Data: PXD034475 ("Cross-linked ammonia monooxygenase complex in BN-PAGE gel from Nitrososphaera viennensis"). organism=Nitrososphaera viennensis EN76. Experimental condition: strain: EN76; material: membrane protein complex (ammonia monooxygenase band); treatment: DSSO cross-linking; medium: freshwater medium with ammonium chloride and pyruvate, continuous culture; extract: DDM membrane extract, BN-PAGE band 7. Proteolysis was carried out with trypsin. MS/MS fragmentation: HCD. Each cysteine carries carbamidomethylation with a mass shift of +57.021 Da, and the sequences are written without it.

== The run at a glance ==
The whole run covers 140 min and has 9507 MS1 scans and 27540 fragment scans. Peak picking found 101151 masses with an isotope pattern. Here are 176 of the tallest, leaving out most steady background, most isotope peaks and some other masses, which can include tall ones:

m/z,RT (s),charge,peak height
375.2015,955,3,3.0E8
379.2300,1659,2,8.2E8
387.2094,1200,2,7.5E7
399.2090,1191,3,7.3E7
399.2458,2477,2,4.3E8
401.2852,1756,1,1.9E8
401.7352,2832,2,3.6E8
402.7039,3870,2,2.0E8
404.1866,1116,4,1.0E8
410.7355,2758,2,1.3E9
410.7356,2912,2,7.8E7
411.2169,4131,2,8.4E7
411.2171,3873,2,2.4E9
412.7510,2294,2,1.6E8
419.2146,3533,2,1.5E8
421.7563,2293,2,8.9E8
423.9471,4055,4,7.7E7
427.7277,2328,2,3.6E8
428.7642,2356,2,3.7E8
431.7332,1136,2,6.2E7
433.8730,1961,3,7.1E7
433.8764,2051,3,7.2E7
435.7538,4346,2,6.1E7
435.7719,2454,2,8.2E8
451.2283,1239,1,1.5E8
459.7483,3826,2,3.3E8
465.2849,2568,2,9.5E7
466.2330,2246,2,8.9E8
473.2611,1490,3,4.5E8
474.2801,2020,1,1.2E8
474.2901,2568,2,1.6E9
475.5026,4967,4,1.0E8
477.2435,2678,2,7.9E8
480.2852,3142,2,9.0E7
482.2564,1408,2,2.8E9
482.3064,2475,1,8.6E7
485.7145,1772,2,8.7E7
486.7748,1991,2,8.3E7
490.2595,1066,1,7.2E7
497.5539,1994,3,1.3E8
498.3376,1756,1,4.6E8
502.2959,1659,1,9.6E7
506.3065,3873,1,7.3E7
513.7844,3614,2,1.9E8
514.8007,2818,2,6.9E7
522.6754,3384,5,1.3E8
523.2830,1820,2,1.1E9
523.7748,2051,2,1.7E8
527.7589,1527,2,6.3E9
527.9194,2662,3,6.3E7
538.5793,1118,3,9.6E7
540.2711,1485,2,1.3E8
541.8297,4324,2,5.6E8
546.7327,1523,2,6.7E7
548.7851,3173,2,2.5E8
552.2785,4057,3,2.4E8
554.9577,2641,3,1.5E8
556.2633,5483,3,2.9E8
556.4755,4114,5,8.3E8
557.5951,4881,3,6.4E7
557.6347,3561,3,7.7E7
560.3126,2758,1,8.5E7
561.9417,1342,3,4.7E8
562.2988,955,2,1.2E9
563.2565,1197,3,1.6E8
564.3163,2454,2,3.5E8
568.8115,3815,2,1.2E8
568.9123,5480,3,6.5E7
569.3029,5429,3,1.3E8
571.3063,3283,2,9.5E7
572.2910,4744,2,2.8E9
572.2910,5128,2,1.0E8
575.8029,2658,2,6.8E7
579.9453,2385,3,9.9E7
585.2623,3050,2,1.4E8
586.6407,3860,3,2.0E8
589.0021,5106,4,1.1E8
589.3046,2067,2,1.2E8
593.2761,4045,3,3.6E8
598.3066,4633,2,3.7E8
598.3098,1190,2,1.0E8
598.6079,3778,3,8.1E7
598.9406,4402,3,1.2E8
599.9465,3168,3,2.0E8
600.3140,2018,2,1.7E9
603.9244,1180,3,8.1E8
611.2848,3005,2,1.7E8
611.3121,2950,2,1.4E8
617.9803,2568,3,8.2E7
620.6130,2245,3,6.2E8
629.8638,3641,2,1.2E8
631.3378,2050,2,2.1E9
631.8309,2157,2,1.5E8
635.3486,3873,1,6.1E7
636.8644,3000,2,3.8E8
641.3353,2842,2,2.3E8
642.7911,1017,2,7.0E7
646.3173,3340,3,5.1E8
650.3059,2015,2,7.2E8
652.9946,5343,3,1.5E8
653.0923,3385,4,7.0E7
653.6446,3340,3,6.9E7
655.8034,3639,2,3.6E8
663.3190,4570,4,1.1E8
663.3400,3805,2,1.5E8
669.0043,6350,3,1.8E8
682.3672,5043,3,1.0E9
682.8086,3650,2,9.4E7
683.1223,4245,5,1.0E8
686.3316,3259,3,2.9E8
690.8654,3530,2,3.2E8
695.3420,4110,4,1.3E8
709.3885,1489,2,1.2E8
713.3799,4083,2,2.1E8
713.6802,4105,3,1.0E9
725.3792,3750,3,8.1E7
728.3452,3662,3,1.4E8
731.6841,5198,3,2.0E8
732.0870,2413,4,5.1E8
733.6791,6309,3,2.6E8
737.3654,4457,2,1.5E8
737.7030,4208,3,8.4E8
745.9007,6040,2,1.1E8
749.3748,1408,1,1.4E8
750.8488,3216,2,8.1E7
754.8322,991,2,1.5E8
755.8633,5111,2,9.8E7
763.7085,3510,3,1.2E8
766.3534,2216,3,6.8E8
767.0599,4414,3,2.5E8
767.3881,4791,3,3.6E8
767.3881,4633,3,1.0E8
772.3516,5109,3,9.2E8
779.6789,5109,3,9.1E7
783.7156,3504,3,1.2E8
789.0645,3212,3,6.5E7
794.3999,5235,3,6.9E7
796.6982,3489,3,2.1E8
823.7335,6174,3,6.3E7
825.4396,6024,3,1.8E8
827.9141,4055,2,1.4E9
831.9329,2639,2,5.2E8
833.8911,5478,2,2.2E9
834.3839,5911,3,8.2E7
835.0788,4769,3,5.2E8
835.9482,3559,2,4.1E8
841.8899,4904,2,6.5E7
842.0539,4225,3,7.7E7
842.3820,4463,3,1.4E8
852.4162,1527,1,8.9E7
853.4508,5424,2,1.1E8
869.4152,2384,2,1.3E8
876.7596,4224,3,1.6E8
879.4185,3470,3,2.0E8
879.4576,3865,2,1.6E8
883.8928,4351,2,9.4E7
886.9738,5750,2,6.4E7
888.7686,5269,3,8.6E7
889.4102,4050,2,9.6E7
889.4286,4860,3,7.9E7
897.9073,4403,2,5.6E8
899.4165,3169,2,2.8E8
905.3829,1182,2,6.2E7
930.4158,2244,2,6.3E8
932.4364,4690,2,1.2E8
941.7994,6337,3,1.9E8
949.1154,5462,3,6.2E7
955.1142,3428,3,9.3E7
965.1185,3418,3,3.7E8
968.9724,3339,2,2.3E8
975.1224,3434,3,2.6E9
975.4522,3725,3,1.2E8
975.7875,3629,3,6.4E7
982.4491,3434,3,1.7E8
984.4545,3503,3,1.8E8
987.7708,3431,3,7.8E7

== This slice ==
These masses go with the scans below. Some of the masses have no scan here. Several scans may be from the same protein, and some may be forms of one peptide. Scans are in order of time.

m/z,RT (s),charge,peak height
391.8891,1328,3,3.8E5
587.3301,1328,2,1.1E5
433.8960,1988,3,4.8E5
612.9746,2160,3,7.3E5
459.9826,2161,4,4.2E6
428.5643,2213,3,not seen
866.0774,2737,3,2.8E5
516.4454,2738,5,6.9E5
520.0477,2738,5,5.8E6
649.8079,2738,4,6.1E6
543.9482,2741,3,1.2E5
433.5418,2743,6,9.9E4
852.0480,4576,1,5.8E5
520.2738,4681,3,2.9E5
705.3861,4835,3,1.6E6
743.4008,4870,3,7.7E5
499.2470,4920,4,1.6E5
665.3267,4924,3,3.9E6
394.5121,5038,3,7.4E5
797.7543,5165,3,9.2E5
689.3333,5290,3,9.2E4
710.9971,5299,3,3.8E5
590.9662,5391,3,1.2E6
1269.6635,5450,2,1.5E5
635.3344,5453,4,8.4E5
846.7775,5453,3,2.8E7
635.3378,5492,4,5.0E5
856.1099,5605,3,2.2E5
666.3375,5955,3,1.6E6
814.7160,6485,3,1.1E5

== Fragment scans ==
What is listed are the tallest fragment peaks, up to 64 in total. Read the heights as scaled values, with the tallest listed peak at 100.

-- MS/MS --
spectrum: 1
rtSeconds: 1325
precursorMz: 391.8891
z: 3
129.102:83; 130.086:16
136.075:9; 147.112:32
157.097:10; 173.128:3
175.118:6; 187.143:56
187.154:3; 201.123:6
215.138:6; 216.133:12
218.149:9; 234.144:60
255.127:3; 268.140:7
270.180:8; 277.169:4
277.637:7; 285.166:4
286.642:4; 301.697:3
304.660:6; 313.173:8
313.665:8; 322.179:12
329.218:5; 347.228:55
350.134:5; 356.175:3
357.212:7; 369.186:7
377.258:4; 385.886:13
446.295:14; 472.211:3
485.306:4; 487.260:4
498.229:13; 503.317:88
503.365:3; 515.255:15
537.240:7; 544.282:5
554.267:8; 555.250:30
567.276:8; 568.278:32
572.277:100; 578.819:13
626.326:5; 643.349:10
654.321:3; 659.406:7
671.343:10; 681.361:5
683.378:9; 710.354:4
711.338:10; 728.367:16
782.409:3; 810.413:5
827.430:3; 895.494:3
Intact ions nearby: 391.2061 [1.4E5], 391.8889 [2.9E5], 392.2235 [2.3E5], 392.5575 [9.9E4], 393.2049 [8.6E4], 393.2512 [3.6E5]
Proposed peptide: QRTEGVGVLSK
Reliability: almost certain, 99%
From: NADH-quinone oxidoreductase subunit D (nuoD, A0A060HPD0)
Peak annotations:
147.112  y1
234.144  y2
347.228  y3
446.295  y4
503.317  y5
301.697  y6^2
659.406  y7
285.166  b2
515.255  b4
572.277  b5
286.642  b5^2
671.343  b6
728.367  b7
827.430  b8
129.102  y1-H2O
130.086  y1-NH3
216.133  y2-H2O
329.218  y3-H2O
215.138  y4-NH3^2
485.306  y5-H2O
268.140  b2-NH3
369.186  b3-NH3
498.229  b4-NH3
554.267  b5-H2O
555.250  b5-NH3
277.637  b5-H2O^2
654.321  b6-NH3
710.354  b7-H2O
711.338  b7-NH3
356.175  b7-NH3^2
810.413  b8-NH3
487.260  a4
544.282  a5
643.349  a6
385.886  precursor-H2O^3
157.097  int(GV)
173.128  int(LS-CO)
201.123  int(LS)
270.180  int(GVL)
357.212  int(GVLS)

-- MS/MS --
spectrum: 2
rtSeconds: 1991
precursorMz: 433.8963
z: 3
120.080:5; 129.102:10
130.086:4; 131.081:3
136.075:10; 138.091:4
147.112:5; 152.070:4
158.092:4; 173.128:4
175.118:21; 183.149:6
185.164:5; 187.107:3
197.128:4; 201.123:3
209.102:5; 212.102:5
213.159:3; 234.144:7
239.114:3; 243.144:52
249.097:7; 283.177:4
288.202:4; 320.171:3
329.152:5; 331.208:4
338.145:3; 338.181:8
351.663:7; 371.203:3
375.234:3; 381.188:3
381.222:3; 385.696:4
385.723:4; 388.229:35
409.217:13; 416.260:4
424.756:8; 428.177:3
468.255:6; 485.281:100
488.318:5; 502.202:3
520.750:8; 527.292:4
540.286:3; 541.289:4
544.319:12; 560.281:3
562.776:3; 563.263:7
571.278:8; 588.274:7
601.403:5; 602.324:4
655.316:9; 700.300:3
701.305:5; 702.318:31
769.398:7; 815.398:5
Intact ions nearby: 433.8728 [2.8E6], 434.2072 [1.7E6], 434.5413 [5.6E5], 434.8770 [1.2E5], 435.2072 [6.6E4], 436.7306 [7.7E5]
Proposed peptide: no peptide assigned

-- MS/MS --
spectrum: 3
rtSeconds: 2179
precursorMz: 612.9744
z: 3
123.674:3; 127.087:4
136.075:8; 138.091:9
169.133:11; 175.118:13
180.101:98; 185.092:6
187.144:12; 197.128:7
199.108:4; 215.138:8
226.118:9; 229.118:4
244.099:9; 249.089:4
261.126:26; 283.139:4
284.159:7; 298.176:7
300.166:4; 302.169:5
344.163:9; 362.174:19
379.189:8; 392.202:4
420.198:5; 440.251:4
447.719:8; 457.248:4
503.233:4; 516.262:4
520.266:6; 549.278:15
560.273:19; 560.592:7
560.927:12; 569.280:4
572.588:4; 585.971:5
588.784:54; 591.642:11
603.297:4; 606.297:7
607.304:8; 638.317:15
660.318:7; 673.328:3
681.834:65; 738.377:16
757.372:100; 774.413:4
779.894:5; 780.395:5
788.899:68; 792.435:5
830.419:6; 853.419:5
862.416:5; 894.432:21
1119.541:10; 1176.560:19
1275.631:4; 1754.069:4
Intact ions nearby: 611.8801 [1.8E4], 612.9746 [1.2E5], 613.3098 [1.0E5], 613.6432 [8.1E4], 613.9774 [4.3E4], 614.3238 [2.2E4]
Proposed peptide: LM[Oxidation]TLSVGPQHPGSGHFR
Reliability: almost certain, 99%
From: NADH-quinone oxidoreductase subunit D (nuoD, A0A060HPD0)
Peak annotations:
175.118  y1
516.262  y4
603.297  y5
660.318  y6
757.372  y7
379.189  y7^2
894.432  y8
447.719  y8^2
1119.541  y10
560.273  y10^2
1176.560  y11
588.784  y11^2
1275.631  y12
638.317  y12^2
681.834  y13^2
738.377  y14^2
788.899  y15^2
862.416  y16^2
261.126  b2
362.174  b3
503.233  y9-NH3^2
779.894  y15-H2O^2
830.419  y16-CH4SO^2
853.419  y16-H2O^2
197.128  b2-CH4SO
298.176  b3-CH4SO
344.163  b3-H2O
457.248  b4-H2O
591.642  precursor-CH4SO^3
607.304  precursor-NH3^3
187.144  int(TL-CO)
215.138  int(TL)
226.118  int(PQ)
249.089  int(M[Oxidation]T)
283.139  int(GPQ)
284.159  int(TLS-H2O)
302.169  int(TLS)
420.198  int(GPQH)
780.395  y15-H2O^2 M+1

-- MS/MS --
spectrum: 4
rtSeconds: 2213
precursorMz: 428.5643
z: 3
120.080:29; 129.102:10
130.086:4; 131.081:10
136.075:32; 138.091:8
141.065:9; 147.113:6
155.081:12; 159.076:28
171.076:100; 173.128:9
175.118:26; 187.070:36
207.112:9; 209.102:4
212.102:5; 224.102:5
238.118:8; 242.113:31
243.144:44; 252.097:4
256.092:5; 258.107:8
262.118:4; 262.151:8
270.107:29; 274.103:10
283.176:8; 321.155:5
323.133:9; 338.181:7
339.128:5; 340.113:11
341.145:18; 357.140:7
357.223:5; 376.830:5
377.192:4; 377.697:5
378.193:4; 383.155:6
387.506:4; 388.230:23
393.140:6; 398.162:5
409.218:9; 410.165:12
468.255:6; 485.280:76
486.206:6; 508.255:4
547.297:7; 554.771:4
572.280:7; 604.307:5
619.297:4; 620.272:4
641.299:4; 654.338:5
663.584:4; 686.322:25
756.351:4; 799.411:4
Proposed peptide: VTHAYNIPGGVR
Reliability: almost certain, 99%
From: NADH-quinone oxidoreductase subunit D (nuoD, A0A060HPD0)
Peak annotations:
175.118  y1
388.230  y4
485.280  y5
243.144  y5^2
338.181  b3
409.218  b4
572.280  b5
686.322  b6
799.411  b7
468.255  y5-NH3
173.128  a2
212.102  int(PGG)
486.206  int(HAYN)
136.075  immonium Y

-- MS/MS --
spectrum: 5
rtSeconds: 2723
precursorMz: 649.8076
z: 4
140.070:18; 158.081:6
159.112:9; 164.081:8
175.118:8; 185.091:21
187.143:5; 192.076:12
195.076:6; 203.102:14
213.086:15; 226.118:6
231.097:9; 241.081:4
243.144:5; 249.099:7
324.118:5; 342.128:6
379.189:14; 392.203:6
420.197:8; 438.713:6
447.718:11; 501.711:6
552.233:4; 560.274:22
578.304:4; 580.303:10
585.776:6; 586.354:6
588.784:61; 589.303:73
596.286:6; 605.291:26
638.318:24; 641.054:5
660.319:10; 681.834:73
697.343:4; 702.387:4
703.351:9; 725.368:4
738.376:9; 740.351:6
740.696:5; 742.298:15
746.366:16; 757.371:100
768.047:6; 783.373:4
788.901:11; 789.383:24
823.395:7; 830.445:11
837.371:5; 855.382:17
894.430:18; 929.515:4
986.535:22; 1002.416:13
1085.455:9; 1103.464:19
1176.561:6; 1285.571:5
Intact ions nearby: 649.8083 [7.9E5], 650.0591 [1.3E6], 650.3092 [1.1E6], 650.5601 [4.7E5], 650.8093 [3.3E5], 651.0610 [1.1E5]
Compared with scan 3, the neutral mass is about 759.30 Da heavier. Recurring here: that scan's y8^2, y10^2, y11, y11^2, y12^2, y13^2, y14^2 and y15^2.
Proposed peptide: ETEEDRLM[Oxidation]TLSVGPQHPGSGHFR
Reliability: almost certain, 99%
From: NADH-quinone oxidoreductase subunit D (nuoD, A0A060HPD0)
Peak annotations:
175.118  y1
660.319  y6
757.371  y7
379.189  y7^2
894.430  y8
447.718  y8^2
560.274  y10^2
1176.561  y11
588.784  y11^2
638.318  y12^2
681.834  y13^2
738.376  y14^2
788.901  y15^2
703.351  y19^3
746.366  y20^3
789.383  y21^3
231.097  b2
740.351  y7-NH3
438.713  y8-H2O^2
213.086  b2-H2O
342.128  b3-H2O
742.298  b6-H2O
855.382  b7-H2O
1002.416  b8-H2O
501.711  b8-H2O^2
1103.464  b9-H2O
552.233  b9-H2O^2
203.102  a2
226.118  int(PQ)
420.197  int(GPQH)

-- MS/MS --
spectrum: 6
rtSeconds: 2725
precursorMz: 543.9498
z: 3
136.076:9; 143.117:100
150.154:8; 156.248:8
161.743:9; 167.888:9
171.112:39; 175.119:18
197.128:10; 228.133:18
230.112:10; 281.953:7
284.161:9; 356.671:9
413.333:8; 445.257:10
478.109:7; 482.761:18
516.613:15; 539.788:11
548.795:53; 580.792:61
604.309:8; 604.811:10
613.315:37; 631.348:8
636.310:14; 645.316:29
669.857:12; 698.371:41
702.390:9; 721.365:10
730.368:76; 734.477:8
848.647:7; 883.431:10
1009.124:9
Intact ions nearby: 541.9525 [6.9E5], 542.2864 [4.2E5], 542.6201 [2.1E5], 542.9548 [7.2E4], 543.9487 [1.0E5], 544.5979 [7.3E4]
Proposed peptide: GLGIEPVM[Oxidation]VTGDNRR
Reliability: highly likely, 90%
From: Copper-exporting P-type ATPase A (copA1, A0A060HNB6)
Peak annotations:
175.119  y1
445.257  y3
580.792  y10^2
645.316  y11^2
730.368  y13^2
171.112  b2
228.133  b3
548.795  y10-CH4SO^2
613.315  y11-CH4SO^2
636.310  y11-H2O^2
698.371  y13-CH4SO^2
721.365  y13-H2O^2
143.117  a2
197.128  int(PV)

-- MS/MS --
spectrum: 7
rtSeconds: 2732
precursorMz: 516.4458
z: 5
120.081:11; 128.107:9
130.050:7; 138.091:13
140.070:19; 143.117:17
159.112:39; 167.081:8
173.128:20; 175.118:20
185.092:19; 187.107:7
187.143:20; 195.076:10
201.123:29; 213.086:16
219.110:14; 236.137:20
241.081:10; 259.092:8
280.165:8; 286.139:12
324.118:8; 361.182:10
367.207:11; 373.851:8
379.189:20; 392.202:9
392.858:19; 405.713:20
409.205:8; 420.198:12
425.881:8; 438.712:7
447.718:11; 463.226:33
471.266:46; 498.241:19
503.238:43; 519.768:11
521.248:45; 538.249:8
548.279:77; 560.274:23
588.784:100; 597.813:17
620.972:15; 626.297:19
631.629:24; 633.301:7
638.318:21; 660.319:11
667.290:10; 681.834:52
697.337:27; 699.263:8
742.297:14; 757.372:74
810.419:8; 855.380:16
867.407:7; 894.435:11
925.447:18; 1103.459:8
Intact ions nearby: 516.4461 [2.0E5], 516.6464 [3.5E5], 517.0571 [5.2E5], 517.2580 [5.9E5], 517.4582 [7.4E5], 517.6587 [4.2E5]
Against scan 5, this peptide measures about 18.01 Da lighter. The peaks in common include scan 5's y7, y7^2, y8, y8^2, y10^2, y11^2, y12^2 and y13^2. Moved by the same mass: scan 5's b2 to 213.086.
Proposed peptide: ET[Dehydrated]EEDRLM[Oxidation]TLSVGPQHPGSGHFR
Reliability: about even, 55%
Other candidates: E[Dehydrated]TEEDRLM[Oxidation]TLSVGPQHPGSGHFR [less likely, 25%]
The site of the modification is ambiguous.
From: NADH-quinone oxidoreductase subunit D (nuoD, A0A060HPD0)
Peak annotations for the leading candidate:
175.118  y1
660.319  y6
757.372  y7
379.189  y7^2
894.435  y8
447.718  y8^2
560.274  y10^2
373.851  y10^3
588.784  y11^2
392.858  y11^3
638.318  y12^2
425.881  y12^3
681.834  y13^2
213.086  b2
742.297  b6
855.380  b7
1103.459  b9
438.712  y8-H2O^2
503.238  y9-NH3^2
195.076  b2-H2O
324.118  b3-H2O
185.092  a2
159.112  int(SV-CO)
173.128  int(LS-CO)
187.107  int(SV)
201.123  int(LS)
241.081  int(EE-H2O)
259.092  int(EE)
420.198  int(GPQH)
120.081  immonium F

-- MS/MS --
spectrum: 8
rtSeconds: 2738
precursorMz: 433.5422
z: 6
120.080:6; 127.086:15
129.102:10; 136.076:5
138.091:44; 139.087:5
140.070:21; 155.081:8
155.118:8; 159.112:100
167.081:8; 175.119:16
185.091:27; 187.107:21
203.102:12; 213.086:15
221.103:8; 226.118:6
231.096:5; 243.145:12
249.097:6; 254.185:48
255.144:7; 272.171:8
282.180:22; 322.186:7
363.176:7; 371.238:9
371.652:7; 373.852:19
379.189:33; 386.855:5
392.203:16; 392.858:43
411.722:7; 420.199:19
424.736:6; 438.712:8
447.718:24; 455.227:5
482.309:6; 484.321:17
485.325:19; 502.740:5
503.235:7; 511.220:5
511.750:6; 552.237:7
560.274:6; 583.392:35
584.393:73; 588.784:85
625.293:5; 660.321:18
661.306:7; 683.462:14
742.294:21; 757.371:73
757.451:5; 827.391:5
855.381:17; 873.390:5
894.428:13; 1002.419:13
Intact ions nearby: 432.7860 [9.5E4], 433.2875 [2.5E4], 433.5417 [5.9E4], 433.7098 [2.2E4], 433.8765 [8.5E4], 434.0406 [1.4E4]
Same neutral mass as scan 5, at another charge and at about the same time. Recurring here: that scan's y1, y6, y7, y7^2, y8, y8^2, y10^2 and y11^2.
Proposed peptide: ETEEDRLM[Oxidation]TLSVGPQHPGSGHFR
Reliability: almost certain, 99%
From: NADH-quinone oxidoreductase subunit D (nuoD, A0A060HPD0)
Peak annotations:
175.119  y1
322.186  y2
660.321  y6
757.371  y7
379.189  y7^2
894.428  y8
447.718  y8^2
511.750  y9^2
560.274  y10^2
373.852  y10^3
588.784  y11^2
392.858  y11^3
231.096  b2
873.390  b7
438.712  y8-H2O^2
502.740  y9-H2O^2
503.235  y9-NH3^2
213.086  b2-H2O
742.294  b6-H2O
371.652  b6-H2O^2
855.381  b7-H2O
1002.419  b8-H2O
552.237  b9-H2O^2
203.102  a2
127.086  int(GP-CO)
155.081  int(GP)
159.112  int(SV-CO)
187.107  int(SV)
226.118  int(PQ)
363.176  int(PQH)
420.199  int(GPQH)
120.080  immonium F

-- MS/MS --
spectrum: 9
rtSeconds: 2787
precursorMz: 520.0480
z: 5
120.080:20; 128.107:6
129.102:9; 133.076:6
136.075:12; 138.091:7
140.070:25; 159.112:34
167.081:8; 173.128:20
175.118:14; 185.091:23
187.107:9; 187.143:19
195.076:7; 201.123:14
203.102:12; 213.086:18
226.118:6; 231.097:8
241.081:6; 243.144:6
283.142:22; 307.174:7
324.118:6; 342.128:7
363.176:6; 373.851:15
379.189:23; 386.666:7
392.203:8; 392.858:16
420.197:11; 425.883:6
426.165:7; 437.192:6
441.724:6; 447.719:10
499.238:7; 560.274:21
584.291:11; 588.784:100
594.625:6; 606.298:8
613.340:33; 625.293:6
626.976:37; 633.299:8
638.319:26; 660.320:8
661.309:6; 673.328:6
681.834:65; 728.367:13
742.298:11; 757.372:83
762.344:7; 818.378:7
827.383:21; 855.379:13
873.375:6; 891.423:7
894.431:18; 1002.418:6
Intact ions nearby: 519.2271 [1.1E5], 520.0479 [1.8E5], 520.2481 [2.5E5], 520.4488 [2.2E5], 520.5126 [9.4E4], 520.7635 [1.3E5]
Same neutral mass as scan 5, at another charge. The peaks in common include scan 5's y7, y7^2, y8, y8^2, y10^2, y11^2, y12^2 and y13^2.
Proposed peptide: ETEEDRLM[Oxidation]TLSVGPQHPGSGHFR
Reliability: highly likely, 90%
From: NADH-quinone oxidoreductase subunit D (nuoD, A0A060HPD0)
Peak annotations:
175.118  y1
660.320  y6
757.372  y7
379.189  y7^2
894.431  y8
447.719  y8^2
560.274  y10^2
373.851  y10^3
588.784  y11^2
392.858  y11^3
638.319  y12^2
425.883  y12^3
681.834  y13^2
231.097  b2
499.238  y4-NH3
213.086  b2-H2O
342.128  b3-H2O
742.298  b6-H2O
855.379  b7-H2O
1002.418  b8-H2O
203.102  a2
159.112  int(SV-CO)
173.128  int(LS-CO)
187.107  int(SV)
201.123  int(LS)
226.118  int(PQ)
363.176  int(PQH)
420.197  int(GPQH)
120.080  immonium F

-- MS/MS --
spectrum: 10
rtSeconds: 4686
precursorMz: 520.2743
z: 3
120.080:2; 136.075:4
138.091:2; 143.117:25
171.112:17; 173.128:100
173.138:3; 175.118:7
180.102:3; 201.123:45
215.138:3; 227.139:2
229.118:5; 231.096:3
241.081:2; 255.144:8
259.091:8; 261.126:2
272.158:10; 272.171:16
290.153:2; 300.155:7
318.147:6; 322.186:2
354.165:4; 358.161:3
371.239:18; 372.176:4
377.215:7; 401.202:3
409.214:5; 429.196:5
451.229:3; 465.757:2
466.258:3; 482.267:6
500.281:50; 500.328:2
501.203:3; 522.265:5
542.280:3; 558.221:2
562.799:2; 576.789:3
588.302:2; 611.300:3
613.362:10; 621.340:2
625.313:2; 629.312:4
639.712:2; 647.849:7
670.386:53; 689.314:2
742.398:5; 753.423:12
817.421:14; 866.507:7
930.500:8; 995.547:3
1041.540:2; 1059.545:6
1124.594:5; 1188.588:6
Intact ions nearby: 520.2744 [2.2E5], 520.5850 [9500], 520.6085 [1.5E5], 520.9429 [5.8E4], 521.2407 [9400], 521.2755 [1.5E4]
Proposed peptide: SLAVEELM[Oxidation]GIEVPR
Reliability: almost certain, 99%
From: NADH-quinone oxidoreductase subunit D (nuoD, A0A060HPD0)
Peak annotations:
175.118  y1
272.171  y2
371.239  y3
613.362  y5
670.386  y6
817.421  y7
409.214  y7^2
930.500  y8
465.757  y8^2
201.123  b2
272.158  b3
629.312  b6
742.398  b7
1059.545  b10
1188.588  b11
255.144  y2-NH3
482.267  y4-H2O
753.423  y7-CH4SO
377.215  y7-CH4SO^2
866.507  y8-CH4SO
995.547  y9-CH4SO
1124.594  y10-CH4SO
611.300  b6-H2O
173.128  a2
143.117  int(AV-CO)
171.112  int(AV)
229.118  int(VE)
231.096  int(EE-CO)
241.081  int(EE-H2O)
259.091  int(EE)
261.126  int(LM[Oxidation])
300.155  int(AVE)
318.147  int(LM[Oxidation]G)
354.165  int(EEL-H2O)
358.161  int(VEE)
372.176  int(EEL)
429.196  int(AVEE)

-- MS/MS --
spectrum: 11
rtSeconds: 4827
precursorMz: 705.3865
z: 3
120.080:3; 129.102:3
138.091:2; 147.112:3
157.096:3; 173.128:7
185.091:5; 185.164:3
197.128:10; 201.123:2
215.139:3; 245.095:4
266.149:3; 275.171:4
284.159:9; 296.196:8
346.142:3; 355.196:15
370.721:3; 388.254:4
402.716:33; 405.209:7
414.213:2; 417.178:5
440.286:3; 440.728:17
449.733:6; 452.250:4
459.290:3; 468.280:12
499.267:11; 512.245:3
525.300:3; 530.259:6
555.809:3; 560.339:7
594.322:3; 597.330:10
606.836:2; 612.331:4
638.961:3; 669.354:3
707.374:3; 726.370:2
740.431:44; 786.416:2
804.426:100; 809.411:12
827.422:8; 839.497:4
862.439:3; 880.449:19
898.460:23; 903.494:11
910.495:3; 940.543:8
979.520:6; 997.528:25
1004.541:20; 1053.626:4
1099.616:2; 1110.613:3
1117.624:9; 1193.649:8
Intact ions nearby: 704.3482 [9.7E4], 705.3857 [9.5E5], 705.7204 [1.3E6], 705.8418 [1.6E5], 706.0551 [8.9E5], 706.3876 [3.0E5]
Proposed peptide: SPVALGSGASAVLTVPM[Oxidation]TALGAK
Reliability: almost certain, 98%
From: Ammonia-monooxygenase subunit A (amoA, F4N9Y5)
Peak annotations:
147.112  y1
275.171  y3
138.091  y3^2
388.254  y4
459.290  y5
560.339  y6
707.374  y7
804.426  y8
402.716  y8^2
903.494  y9
452.250  y9^2
1004.541  y10
1117.624  y11
185.091  b2
284.159  b3
355.196  b4
468.280  b5
525.300  b6
612.331  b7
669.354  b8
827.422  b10
898.460  b11
997.528  b12
1110.613  b13
129.102  y1-H2O
201.123  y2-NH3
740.431  y8-CH4SO
786.416  y8-H2O
839.497  y9-CH4SO
940.543  y10-CH4SO
1053.626  y11-CH4SO
1099.616  y11-H2O
266.149  b3-H2O
594.322  b7-H2O
809.411  b10-H2O
880.449  b11-H2O
979.520  b12-H2O
1193.649  b14-H2O
157.096  a2
440.286  a5
197.128  int(PV)
215.139  int(LT)
245.095  int(PM[Oxidation])
346.142  int(PM[Oxidation]T)
417.178  int(PM[Oxidation]TA)
530.259  int(PM[Oxidation]TAL)

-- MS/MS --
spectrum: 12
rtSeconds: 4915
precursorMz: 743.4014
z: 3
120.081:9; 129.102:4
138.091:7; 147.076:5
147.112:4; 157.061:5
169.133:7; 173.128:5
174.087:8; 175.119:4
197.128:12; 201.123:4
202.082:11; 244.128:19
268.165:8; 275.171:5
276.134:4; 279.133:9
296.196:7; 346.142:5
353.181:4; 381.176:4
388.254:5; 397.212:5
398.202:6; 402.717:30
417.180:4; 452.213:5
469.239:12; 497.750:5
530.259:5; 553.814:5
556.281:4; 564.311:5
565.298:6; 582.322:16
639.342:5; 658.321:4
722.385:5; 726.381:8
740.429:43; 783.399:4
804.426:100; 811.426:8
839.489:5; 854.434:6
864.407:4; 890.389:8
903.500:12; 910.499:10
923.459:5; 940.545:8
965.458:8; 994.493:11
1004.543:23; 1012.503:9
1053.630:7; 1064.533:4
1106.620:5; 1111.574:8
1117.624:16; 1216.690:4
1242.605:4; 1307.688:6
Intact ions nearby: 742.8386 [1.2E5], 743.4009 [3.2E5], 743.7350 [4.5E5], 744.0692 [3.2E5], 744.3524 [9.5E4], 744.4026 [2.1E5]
Relative to scan 11, the neutral mass is about 114.04 Da heavier. Shared peaks include that scan's y3, y3^2, y4, y8, y8^2, y9, y10 and y11. Moved by the same mass: scan 11's b3 to 398.202 (b4 here), b4 to 469.239 (b5 here), b5 to 582.322 (b6 here), b6 to 639.342 (b7 here), b7 to 726.381 (b8 here).
Proposed peptide: NSPVALGSGASAVLTVPM[Oxidation]TALGAK
Reliability: almost certain, 98%
From: Ammonia-monooxygenase subunit A (amoA, F4N9Y5)
Peak annotations:
147.112  y1
275.171  y3
138.091  y3^2
388.254  y4
804.426  y8
402.717  y8^2
903.500  y9
1004.543  y10
1117.624  y11
1216.690  y12
202.082  b2
398.202  b4
469.239  b5
582.322  b6
639.342  b7
726.381  b8
783.399  b9
854.434  b10
1012.503  b12
1111.574  b13
129.102  y1-H2O
201.123  y2-NH3
740.429  y8-CH4SO
940.545  y10-CH4SO
1053.630  y11-CH4SO
381.176  b4-NH3
452.213  b5-NH3
564.311  b6-H2O
565.298  b6-NH3
923.459  b11-H2O
994.493  b12-H2O
1307.688  b15-H2O
174.087  a2
169.133  int(PV-CO)
197.128  int(PV)
268.165  int(PVA)
346.142  int(PM[Oxidation]T)
417.180  int(PM[Oxidation]TA)
530.259  int(PM[Oxidation]TAL)

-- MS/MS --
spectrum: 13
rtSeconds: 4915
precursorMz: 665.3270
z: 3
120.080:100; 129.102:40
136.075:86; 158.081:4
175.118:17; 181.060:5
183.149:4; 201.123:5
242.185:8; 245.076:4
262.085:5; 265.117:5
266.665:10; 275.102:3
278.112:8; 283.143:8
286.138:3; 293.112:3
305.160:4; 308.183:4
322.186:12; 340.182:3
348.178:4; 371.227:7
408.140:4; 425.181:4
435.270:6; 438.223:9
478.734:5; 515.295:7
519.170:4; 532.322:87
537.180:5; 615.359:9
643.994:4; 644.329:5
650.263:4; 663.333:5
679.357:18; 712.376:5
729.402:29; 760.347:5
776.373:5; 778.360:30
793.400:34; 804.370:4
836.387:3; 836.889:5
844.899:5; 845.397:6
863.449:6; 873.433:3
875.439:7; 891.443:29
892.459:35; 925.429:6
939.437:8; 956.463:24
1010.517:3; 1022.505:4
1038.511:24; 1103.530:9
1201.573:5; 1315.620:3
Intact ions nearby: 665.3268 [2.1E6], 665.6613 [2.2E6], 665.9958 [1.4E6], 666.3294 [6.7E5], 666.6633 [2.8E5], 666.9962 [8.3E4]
Proposed peptide: LKEYEDIFYNM[Oxidation]PLFR
Reliability: almost certain, 98%
From: NADH-quinone oxidoreductase subunit D (nuoD, A0A060HPD0)
Peak annotations:
175.118  y1
322.186  y2
435.270  y3
532.322  y4
266.665  y4^2
679.357  y5
340.182  y5^2
793.400  y6
956.463  y7
478.734  y7^2
1103.530  y8
242.185  b2
371.227  b3
663.333  b5
778.360  b6
891.443  b7
1038.511  b8
1201.573  b9
1315.620  b10
836.889  b13^2
305.160  y2-NH3
515.295  y4-NH3
615.359  y5-CH4SO
308.183  y5-CH4SO^2
729.402  y6-CH4SO
776.373  y6-NH3
892.459  y7-CH4SO
939.437  y7-NH3
760.347  b6-H2O
873.433  b7-H2O
863.449  a7
1010.517  a8
643.994  precursor-CH4SO^3
245.076  int(ED)
262.085  int(NM[Oxidation])
265.117  int(EY-CO)
275.102  int(EY-H2O)
278.112  int(YN)
293.112  int(EY)
408.140  int(YED)
425.181  int(FYN)
537.180  int(EYED)
120.080  immonium F
136.075  immonium Y
644.329  precursor-CH4SO^3 M+1

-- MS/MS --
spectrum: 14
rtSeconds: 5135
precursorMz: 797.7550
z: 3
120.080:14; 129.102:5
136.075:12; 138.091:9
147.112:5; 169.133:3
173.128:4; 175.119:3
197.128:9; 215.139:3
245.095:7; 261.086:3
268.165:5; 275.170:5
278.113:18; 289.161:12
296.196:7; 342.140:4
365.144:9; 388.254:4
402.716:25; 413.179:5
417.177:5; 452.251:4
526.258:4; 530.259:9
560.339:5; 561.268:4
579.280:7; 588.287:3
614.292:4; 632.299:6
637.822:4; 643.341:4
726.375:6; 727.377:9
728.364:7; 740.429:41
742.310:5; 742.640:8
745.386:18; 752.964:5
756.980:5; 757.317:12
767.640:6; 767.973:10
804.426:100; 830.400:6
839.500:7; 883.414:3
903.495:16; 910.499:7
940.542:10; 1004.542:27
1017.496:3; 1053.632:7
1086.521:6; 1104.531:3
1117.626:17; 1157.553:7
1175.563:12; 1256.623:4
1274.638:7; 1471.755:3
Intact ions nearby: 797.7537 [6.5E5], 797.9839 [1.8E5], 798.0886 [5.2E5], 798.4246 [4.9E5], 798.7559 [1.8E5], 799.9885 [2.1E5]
Compared with scan 12, this peptide measures about 163.06 Da heavier. Recurring here: that scan's y3, y3^2, y4, y8, y8^2, y9, y10 and y11. Shifted by that mass: that scan's b2 to 365.144 (b3 here), b4 to 561.268 (b5 here), b5 to 632.299 (b6 here), b6 to 745.386 (b7 here), b10 to 1017.496 (b11 here).
Proposed peptide: YNSPVALGSGASAVLTVPM[Oxidation]TALGAK
Reliability: highly likely, 95%
From: Ammonia-monooxygenase subunit A (amoA, F4N9Y5)
Peak annotations:
147.112  y1
275.170  y3
138.091  y3^2
388.254  y4
560.339  y6
804.426  y8
402.716  y8^2
903.495  y9
452.251  y9^2
1004.542  y10
1117.626  y11
278.113  b2
365.144  b3
561.268  b5
632.299  b6
745.386  b7
1017.496  b11
1104.531  b12
1175.563  b13
1274.638  b14
129.102  y1-H2O
740.429  y8-CH4SO
839.500  y9-CH4SO
940.542  y10-CH4SO
1053.632  y11-CH4SO
261.086  b2-NH3
614.292  b6-H2O
727.377  b7-H2O
728.364  b7-NH3
1086.521  b12-H2O
1157.553  b13-H2O
1256.623  b14-H2O
169.133  int(PV-CO)
197.128  int(PV)
215.139  int(LT)
245.095  int(PM[Oxidation])
268.165  int(PVA)
417.177  int(PM[Oxidation]TA)
136.075  immonium Y

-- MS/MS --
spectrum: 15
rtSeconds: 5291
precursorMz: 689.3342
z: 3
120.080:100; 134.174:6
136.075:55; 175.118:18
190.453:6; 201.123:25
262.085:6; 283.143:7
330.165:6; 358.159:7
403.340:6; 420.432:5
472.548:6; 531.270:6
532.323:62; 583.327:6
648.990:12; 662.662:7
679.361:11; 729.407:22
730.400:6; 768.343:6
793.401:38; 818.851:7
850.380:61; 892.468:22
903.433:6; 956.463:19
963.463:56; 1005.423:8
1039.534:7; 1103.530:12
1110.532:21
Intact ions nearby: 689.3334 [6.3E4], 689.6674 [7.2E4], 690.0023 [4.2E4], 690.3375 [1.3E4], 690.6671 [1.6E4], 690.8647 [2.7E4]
Proposed peptide: no peptide assigned

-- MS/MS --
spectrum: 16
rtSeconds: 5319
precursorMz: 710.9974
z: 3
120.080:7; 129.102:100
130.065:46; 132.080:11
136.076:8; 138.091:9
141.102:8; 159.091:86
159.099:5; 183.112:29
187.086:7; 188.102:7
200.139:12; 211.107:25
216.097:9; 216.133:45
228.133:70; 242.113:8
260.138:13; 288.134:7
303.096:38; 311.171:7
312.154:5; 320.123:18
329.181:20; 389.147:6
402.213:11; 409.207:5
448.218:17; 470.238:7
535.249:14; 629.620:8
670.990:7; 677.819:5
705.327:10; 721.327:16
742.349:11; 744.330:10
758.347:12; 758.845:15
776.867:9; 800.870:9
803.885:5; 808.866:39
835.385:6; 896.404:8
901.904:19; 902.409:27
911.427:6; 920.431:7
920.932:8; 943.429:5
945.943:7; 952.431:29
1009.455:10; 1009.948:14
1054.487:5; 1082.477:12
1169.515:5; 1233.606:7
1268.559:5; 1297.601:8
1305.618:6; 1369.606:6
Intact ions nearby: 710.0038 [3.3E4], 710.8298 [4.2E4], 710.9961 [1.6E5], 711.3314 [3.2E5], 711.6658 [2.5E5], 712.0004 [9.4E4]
Proposed peptide: LNTWTYRWM[Oxidation]AAWSKWD
Reliability: almost certain, 99%
From: Ammonia-monooxygenase subunit A (amoA, F4N9Y5)
Peak annotations:
320.123  y2
448.218  y3
535.249  y4
721.327  y5
758.347  y11^2
808.866  y12^2
901.904  y13^2
952.431  y14^2
1009.455  y15^2
228.133  b2
329.181  b3
216.097  y3-NH3^2
776.867  y12-CH4SO^2
920.431  y14-CH4SO^2
943.429  y14-H2O^2
211.107  b2-NH3
311.171  b3-H2O
312.154  b3-NH3
200.139  a2
705.327  precursor-NH3^3
216.133  int(SK)
260.138  int(TW-CO)
288.134  int(TW)
402.213  int(WSK)
136.076  immonium Y
159.091  immonium W
758.845  y11^2 M+1
902.409  y13^2 M+1
920.932  y14-CH4SO^2 M+1
1009.948  y15^2 M+1

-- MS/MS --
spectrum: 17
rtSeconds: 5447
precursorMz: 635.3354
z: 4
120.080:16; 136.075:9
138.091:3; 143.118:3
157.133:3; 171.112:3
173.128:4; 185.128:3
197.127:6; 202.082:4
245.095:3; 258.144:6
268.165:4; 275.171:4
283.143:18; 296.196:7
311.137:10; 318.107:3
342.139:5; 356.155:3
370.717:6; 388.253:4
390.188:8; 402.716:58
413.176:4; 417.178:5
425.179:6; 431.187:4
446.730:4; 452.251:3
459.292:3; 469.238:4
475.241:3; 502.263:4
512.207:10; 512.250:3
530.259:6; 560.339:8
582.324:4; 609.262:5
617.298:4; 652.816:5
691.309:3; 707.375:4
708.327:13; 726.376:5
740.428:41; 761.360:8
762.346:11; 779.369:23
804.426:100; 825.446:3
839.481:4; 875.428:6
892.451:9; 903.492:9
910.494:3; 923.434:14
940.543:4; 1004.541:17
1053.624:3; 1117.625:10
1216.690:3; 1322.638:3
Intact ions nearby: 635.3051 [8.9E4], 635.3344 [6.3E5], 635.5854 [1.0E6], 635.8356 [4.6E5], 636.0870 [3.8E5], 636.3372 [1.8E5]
Against scan 14, the neutral mass is about 147.07 Da heavier. Shared peaks include scan 14's y4, y6, y8, y8^2, y9, y9^2, y10 and y11. Moved by the same mass: scan 14's b2 to 425.179 (b3 here), b3 to 512.207 (b4 here), b5 to 708.327 (b6 here), b6 to 779.369 (b7 here), b7 to 892.451 (b8 here).
Proposed peptide: FYNSPVALGSGASAVLTVPM[Oxidation]TALGAK
Reliability: almost certain, 99%
From: Ammonia-monooxygenase subunit A (amoA, F4N9Y5)
Peak annotations:
275.171  y3
138.091  y3^2
388.253  y4
459.292  y5
560.339  y6
707.375  y7
804.426  y8
402.716  y8^2
903.492  y9
452.251  y9^2
1004.541  y10
1117.625  y11
1216.690  y12
311.137  b2
425.179  b3
512.207  b4
609.262  b5
708.327  b6
779.369  b7
892.451  b8
1322.638  b14
258.144  y3-NH3
740.428  y8-CH4SO
370.717  y8-CH4SO^2
940.543  y10-CH4SO
1053.624  y11-CH4SO
691.309  b6-NH3
761.360  b7-H2O
762.346  b7-NH3
875.428  b8-NH3
283.143  a2
143.118  int(VA-CO)
157.133  int(AL-CO)
171.112  int(VA)
185.128  int(AL)
197.127  int(PV)
202.082  int(NS)
245.095  int(PM[Oxidation])
268.165  int(PVA)
417.178  int(PM[Oxidation]TA)
530.259  int(PM[Oxidation]TAL)
120.080  immonium F
136.075  immonium Y

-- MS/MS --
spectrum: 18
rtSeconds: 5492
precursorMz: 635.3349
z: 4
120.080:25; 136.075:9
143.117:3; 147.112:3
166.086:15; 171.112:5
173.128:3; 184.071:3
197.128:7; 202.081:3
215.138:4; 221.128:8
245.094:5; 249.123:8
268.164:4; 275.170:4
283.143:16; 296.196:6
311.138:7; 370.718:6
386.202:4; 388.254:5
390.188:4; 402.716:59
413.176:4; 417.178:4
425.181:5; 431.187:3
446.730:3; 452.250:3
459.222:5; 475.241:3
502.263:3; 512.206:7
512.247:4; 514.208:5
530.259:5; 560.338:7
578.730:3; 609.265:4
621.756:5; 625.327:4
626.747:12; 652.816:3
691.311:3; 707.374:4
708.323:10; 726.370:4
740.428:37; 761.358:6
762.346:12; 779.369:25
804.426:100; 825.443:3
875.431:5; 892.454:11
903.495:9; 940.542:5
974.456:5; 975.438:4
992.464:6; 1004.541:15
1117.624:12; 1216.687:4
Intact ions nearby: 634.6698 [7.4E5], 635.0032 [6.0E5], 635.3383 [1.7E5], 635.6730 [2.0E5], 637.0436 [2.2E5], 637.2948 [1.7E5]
The same precursor as scan 17. Recurring here: scan 17's y7, y8, y8^2, y9, y9^2, y10, y11 and y12.
Proposed peptide: FYNSPVALGSGASAVLTVPM[Oxidation]TALGAK
Reliability: almost certain, 99%
From: Ammonia-monooxygenase subunit A (amoA, F4N9Y5)
Peak annotations:
147.112  y1
275.170  y3
388.254  y4
560.338  y6
707.374  y7
804.426  y8
402.716  y8^2
903.495  y9
452.250  y9^2
1004.541  y10
1117.624  y11
1216.687  y12
311.138  b2
425.181  b3
609.265  b5
779.369  b7
892.454  b8
740.428  y8-CH4SO
370.718  y8-CH4SO^2
940.542  y10-CH4SO
691.311  b6-NH3
761.358  b7-H2O
762.346  b7-NH3
875.431  b8-NH3
283.143  a2
143.117  int(VA-CO)
171.112  int(VA)
184.071  int(NS-H2O)
197.128  int(PV)
202.081  int(NS)
215.138  int(LT)
245.094  int(PM[Oxidation])
268.164  int(PVA)
417.178  int(PM[Oxidation]TA)
530.259  int(PM[Oxidation]TAL)
120.080  immonium F
136.075  immonium Y

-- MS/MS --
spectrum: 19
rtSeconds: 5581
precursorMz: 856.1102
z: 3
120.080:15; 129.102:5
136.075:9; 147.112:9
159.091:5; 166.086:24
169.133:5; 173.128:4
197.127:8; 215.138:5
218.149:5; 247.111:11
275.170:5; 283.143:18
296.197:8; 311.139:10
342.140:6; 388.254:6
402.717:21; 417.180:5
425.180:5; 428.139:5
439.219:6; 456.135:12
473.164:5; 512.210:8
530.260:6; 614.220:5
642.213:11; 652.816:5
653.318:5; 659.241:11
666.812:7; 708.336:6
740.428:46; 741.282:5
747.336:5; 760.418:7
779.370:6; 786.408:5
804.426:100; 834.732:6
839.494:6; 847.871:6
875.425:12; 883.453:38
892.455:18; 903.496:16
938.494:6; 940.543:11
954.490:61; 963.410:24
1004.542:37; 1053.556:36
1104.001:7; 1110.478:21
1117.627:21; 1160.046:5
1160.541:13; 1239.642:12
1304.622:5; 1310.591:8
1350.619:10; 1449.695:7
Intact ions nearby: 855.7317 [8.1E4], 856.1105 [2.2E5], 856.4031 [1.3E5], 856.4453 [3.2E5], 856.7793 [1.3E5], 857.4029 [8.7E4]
Proposed peptide: FYNSPVALGSGAS[Formyl]AVLTVPM[Oxidation]TALGAK
Reliability: about even, 40%
Other candidates: FYNSPVALGS[Formyl]GASAVLTVPM[Oxidation]TALGAK [about even, 40%]
The site of the modification is ambiguous.
From: Ammonia-monooxygenase subunit A (amoA, F4N9Y5)
Peak annotations for the leading candidate:
147.112  y1
218.149  y2
275.170  y3
388.254  y4
804.426  y8
402.717  y8^2
903.496  y9
1004.542  y10
1117.627  y11
311.139  b2
425.180  b3
512.210  b4
708.336  b6
779.370  b7
892.455  b8
1350.619  b14
1449.695  b15
129.102  y1-H2O
740.428  y8-CH4SO
786.408  y8-H2O
839.494  y9-CH4SO
940.543  y10-CH4SO
875.425  b8-NH3
283.143  a2
169.133  int(PV-CO)
197.127  int(PV)
215.138  int(LT)
417.180  int(PM[Oxidation]TA)
530.260  int(PM[Oxidation]TAL)
120.080  immonium F
136.075  immonium Y

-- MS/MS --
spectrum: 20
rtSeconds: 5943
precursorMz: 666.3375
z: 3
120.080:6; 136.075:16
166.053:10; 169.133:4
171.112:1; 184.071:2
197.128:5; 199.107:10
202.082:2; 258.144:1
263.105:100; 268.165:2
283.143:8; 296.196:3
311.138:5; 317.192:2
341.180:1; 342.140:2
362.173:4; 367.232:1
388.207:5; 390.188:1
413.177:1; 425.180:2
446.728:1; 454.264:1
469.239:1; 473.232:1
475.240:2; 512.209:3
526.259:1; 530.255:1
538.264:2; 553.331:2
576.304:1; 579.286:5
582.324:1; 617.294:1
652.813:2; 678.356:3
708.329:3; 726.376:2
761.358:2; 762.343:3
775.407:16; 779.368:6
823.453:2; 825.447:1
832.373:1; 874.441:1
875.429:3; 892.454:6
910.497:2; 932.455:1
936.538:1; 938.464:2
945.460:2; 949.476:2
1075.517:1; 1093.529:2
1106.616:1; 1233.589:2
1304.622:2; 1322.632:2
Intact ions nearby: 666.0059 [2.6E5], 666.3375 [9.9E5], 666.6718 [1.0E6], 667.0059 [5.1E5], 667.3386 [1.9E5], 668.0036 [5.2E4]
Compared with scan 18, the neutral mass is about 541.32 Da lighter. The peaks in common include scan 18's b2, b3, b7 and b8. Moved by the same mass: scan 18's y7 to 166.053 (y1 here), y8 to 263.105 (y2 here), y9 to 362.173 (y3 here), y11 to 576.304 (y5 here).
Proposed peptide: FYNSPVALGSGASAVLTVPM[Oxidation]
Reliability: almost certain, 99%
From: Ammonia-monooxygenase subunit A (amoA, F4N9Y5)
Peak annotations:
166.053  y1
263.105  y2
362.173  y3
576.304  y5
311.138  b2
425.180  b3
512.209  b4
708.329  b6
779.368  b7
892.454  b8
949.476  b9
1093.529  b11
1322.632  b14
199.107  y2-CH4SO
761.358  b7-H2O
762.343  b7-NH3
874.441  b8-H2O
875.429  b8-NH3
932.455  b9-NH3
1075.517  b11-H2O
1233.589  b13-H2O
1304.622  b14-H2O
283.143  a2
169.133  int(PV-CO)
171.112  int(VA)
184.071  int(NS-H2O)
197.128  int(PV)
202.082  int(NS)
258.144  int(LGS)
268.165  int(PVA)
120.080  immonium F
136.075  immonium Y

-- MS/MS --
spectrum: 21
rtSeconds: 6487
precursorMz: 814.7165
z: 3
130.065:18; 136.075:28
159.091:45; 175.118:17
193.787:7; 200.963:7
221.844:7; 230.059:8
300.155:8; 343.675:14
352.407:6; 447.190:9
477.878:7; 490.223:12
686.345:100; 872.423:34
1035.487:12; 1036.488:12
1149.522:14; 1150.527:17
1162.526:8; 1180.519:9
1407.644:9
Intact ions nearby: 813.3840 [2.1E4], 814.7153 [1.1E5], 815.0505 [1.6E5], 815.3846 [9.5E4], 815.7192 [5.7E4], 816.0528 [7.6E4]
Proposed peptide: LADM[Oxidation]PSIYWSLNYWPVEADR
Reliability: highly likely, 90%
From: NADH-quinone oxidoreductase subunit D (nuoD, A0A060HPD0)
Peak annotations:
175.118  y1
490.223  y4
686.345  y6
343.675  y6^2
872.423  y7
1035.487  y8
1149.522  y9
300.155  b3
447.190  b4
1162.526  b10-H2O
136.075  immonium Y
159.091  immonium W
1036.488  y8 M+1
1150.527  y9 M+1

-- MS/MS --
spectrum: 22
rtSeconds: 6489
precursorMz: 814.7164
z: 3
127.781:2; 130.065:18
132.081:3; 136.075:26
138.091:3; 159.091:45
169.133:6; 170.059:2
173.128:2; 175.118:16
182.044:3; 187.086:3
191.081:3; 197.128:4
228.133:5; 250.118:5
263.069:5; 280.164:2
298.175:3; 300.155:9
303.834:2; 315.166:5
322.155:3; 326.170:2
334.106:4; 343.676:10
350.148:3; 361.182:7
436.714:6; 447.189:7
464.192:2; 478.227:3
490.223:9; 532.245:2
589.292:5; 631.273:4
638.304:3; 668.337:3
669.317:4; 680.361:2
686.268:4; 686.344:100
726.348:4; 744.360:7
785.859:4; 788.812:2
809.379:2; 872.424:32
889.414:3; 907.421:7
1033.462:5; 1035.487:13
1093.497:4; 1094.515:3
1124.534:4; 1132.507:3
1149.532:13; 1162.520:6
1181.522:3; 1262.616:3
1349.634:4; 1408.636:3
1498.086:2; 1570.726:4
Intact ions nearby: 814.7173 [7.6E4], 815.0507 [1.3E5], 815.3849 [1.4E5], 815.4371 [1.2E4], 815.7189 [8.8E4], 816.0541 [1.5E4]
The same precursor as scan 21 and at about the same time. Shared peaks include that scan's b4, y1, y4, y6, y6^2, y7, y8 and y9.
Proposed peptide: LADM[Oxidation]PSIYWSLNYWPVEADR
Reliability: almost certain, 99%
From: NADH-quinone oxidoreductase subunit D (nuoD, A0A060HPD0)
Peak annotations:
175.118  y1
361.182  y3
490.223  y4
589.292  y5
686.344  y6
343.676  y6^2
872.424  y7
436.714  y7^2
1035.487  y8
1149.532  y9
1262.616  y10
1349.634  y11
300.155  b3
447.189  b4
631.273  b6
744.360  b7
907.421  b8
1093.497  b9
1570.726  b13
668.337  y6-H2O
669.317  y6-NH3
1132.507  y9-NH3
680.361  b7-CH4SO
726.348  b7-H2O
889.414  b8-H2O
1162.520  b10-H2O
169.133  int(PV-CO)
197.128  int(PV)
228.133  int(LN)
263.069  int(DM[Oxidation])
280.164  int(PSI-H2O)
298.175  int(PSI)
315.166  int(SLN)
322.155  int(YW-CO)
326.170  int(PVE)
334.106  int(ADM[Oxidation])
350.148  int(YW)
464.192  int(NYW)
478.227  int(SLNY)
136.075  immonium Y
159.091  immonium W

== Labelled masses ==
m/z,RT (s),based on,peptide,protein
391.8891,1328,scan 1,QRTEGVGVLSK,nuoD
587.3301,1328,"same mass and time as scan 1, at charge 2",QRTEGVGVLSK,nuoD
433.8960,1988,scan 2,unknown,-
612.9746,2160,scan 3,LM[Oxidation]TLSVGPQHPGSGHFR,nuoD
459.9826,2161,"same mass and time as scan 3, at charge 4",LM[Oxidation]TLSVGPQHPGSGHFR,nuoD
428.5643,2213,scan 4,VTHAYNIPGGVR,nuoD
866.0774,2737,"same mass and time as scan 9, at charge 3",ETEEDRLM[Oxidation]TLSVGPQHPGSGHFR,nuoD
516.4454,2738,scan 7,ET[Dehydrated]EEDRLM[Oxidation]TLSVGPQHPGSGHFR (site uncertain),nuoD
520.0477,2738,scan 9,ETEEDRLM[Oxidation]TLSVGPQHPGSGHFR,nuoD
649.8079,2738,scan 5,ETEEDRLM[Oxidation]TLSVGPQHPGSGHFR,nuoD
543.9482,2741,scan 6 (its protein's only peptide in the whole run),GLGIEPVM[Oxidation]VTGDNRR,copA1 (rests on one peptide)
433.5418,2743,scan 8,ETEEDRLM[Oxidation]TLSVGPQHPGSGHFR,nuoD
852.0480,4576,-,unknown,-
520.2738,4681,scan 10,SLAVEELM[Oxidation]GIEVPR,nuoD
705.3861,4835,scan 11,SPVALGSGASAVLTVPM[Oxidation]TALGAK,amoA
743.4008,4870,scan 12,NSPVALGSGASAVLTVPM[Oxidation]TALGAK,amoA
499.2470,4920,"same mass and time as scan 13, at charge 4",LKEYEDIFYNM[Oxidation]PLFR,nuoD
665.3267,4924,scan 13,LKEYEDIFYNM[Oxidation]PLFR,nuoD
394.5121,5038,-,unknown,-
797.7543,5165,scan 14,YNSPVALGSGASAVLTVPM[Oxidation]TALGAK,amoA
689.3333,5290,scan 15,unknown,-
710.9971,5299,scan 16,LNTWTYRWM[Oxidation]AAWSKWD,amoA
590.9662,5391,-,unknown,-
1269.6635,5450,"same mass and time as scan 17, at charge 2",FYNSPVALGSGASAVLTVPM[Oxidation]TALGAK,amoA
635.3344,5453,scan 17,FYNSPVALGSGASAVLTVPM[Oxidation]TALGAK,amoA
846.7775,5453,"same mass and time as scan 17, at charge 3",FYNSPVALGSGASAVLTVPM[Oxidation]TALGAK,amoA
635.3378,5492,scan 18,FYNSPVALGSGASAVLTVPM[Oxidation]TALGAK,amoA
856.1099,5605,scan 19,FYNSPVALGSGAS[Formyl]AVLTVPM[Oxidation]TALGAK (site uncertain),amoA
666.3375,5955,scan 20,FYNSPVALGSGASAVLTVPM[Oxidation],amoA
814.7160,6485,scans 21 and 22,LADM[Oxidation]PSIYWSLNYWPVEADR,nuoD

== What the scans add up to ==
- Scans 1, 3, 4, 5, 7, 8, 9, 10, 13, 21 and 22: 7 peptides of NADH-quinone oxidoreductase subunit D (nuoD, A0A060HPD0). These scans cover residues 21-43, 99-112, 169-180, 202-227 and 367-386 of its 386 residues.
- Scans 11, 12, 14, 16, 17, 18, 19 and 20: 6 peptides of Ammonia-monooxygenase subunit A (amoA, F4N9Y5). These scans cover residues 175-216 of its 216 residues.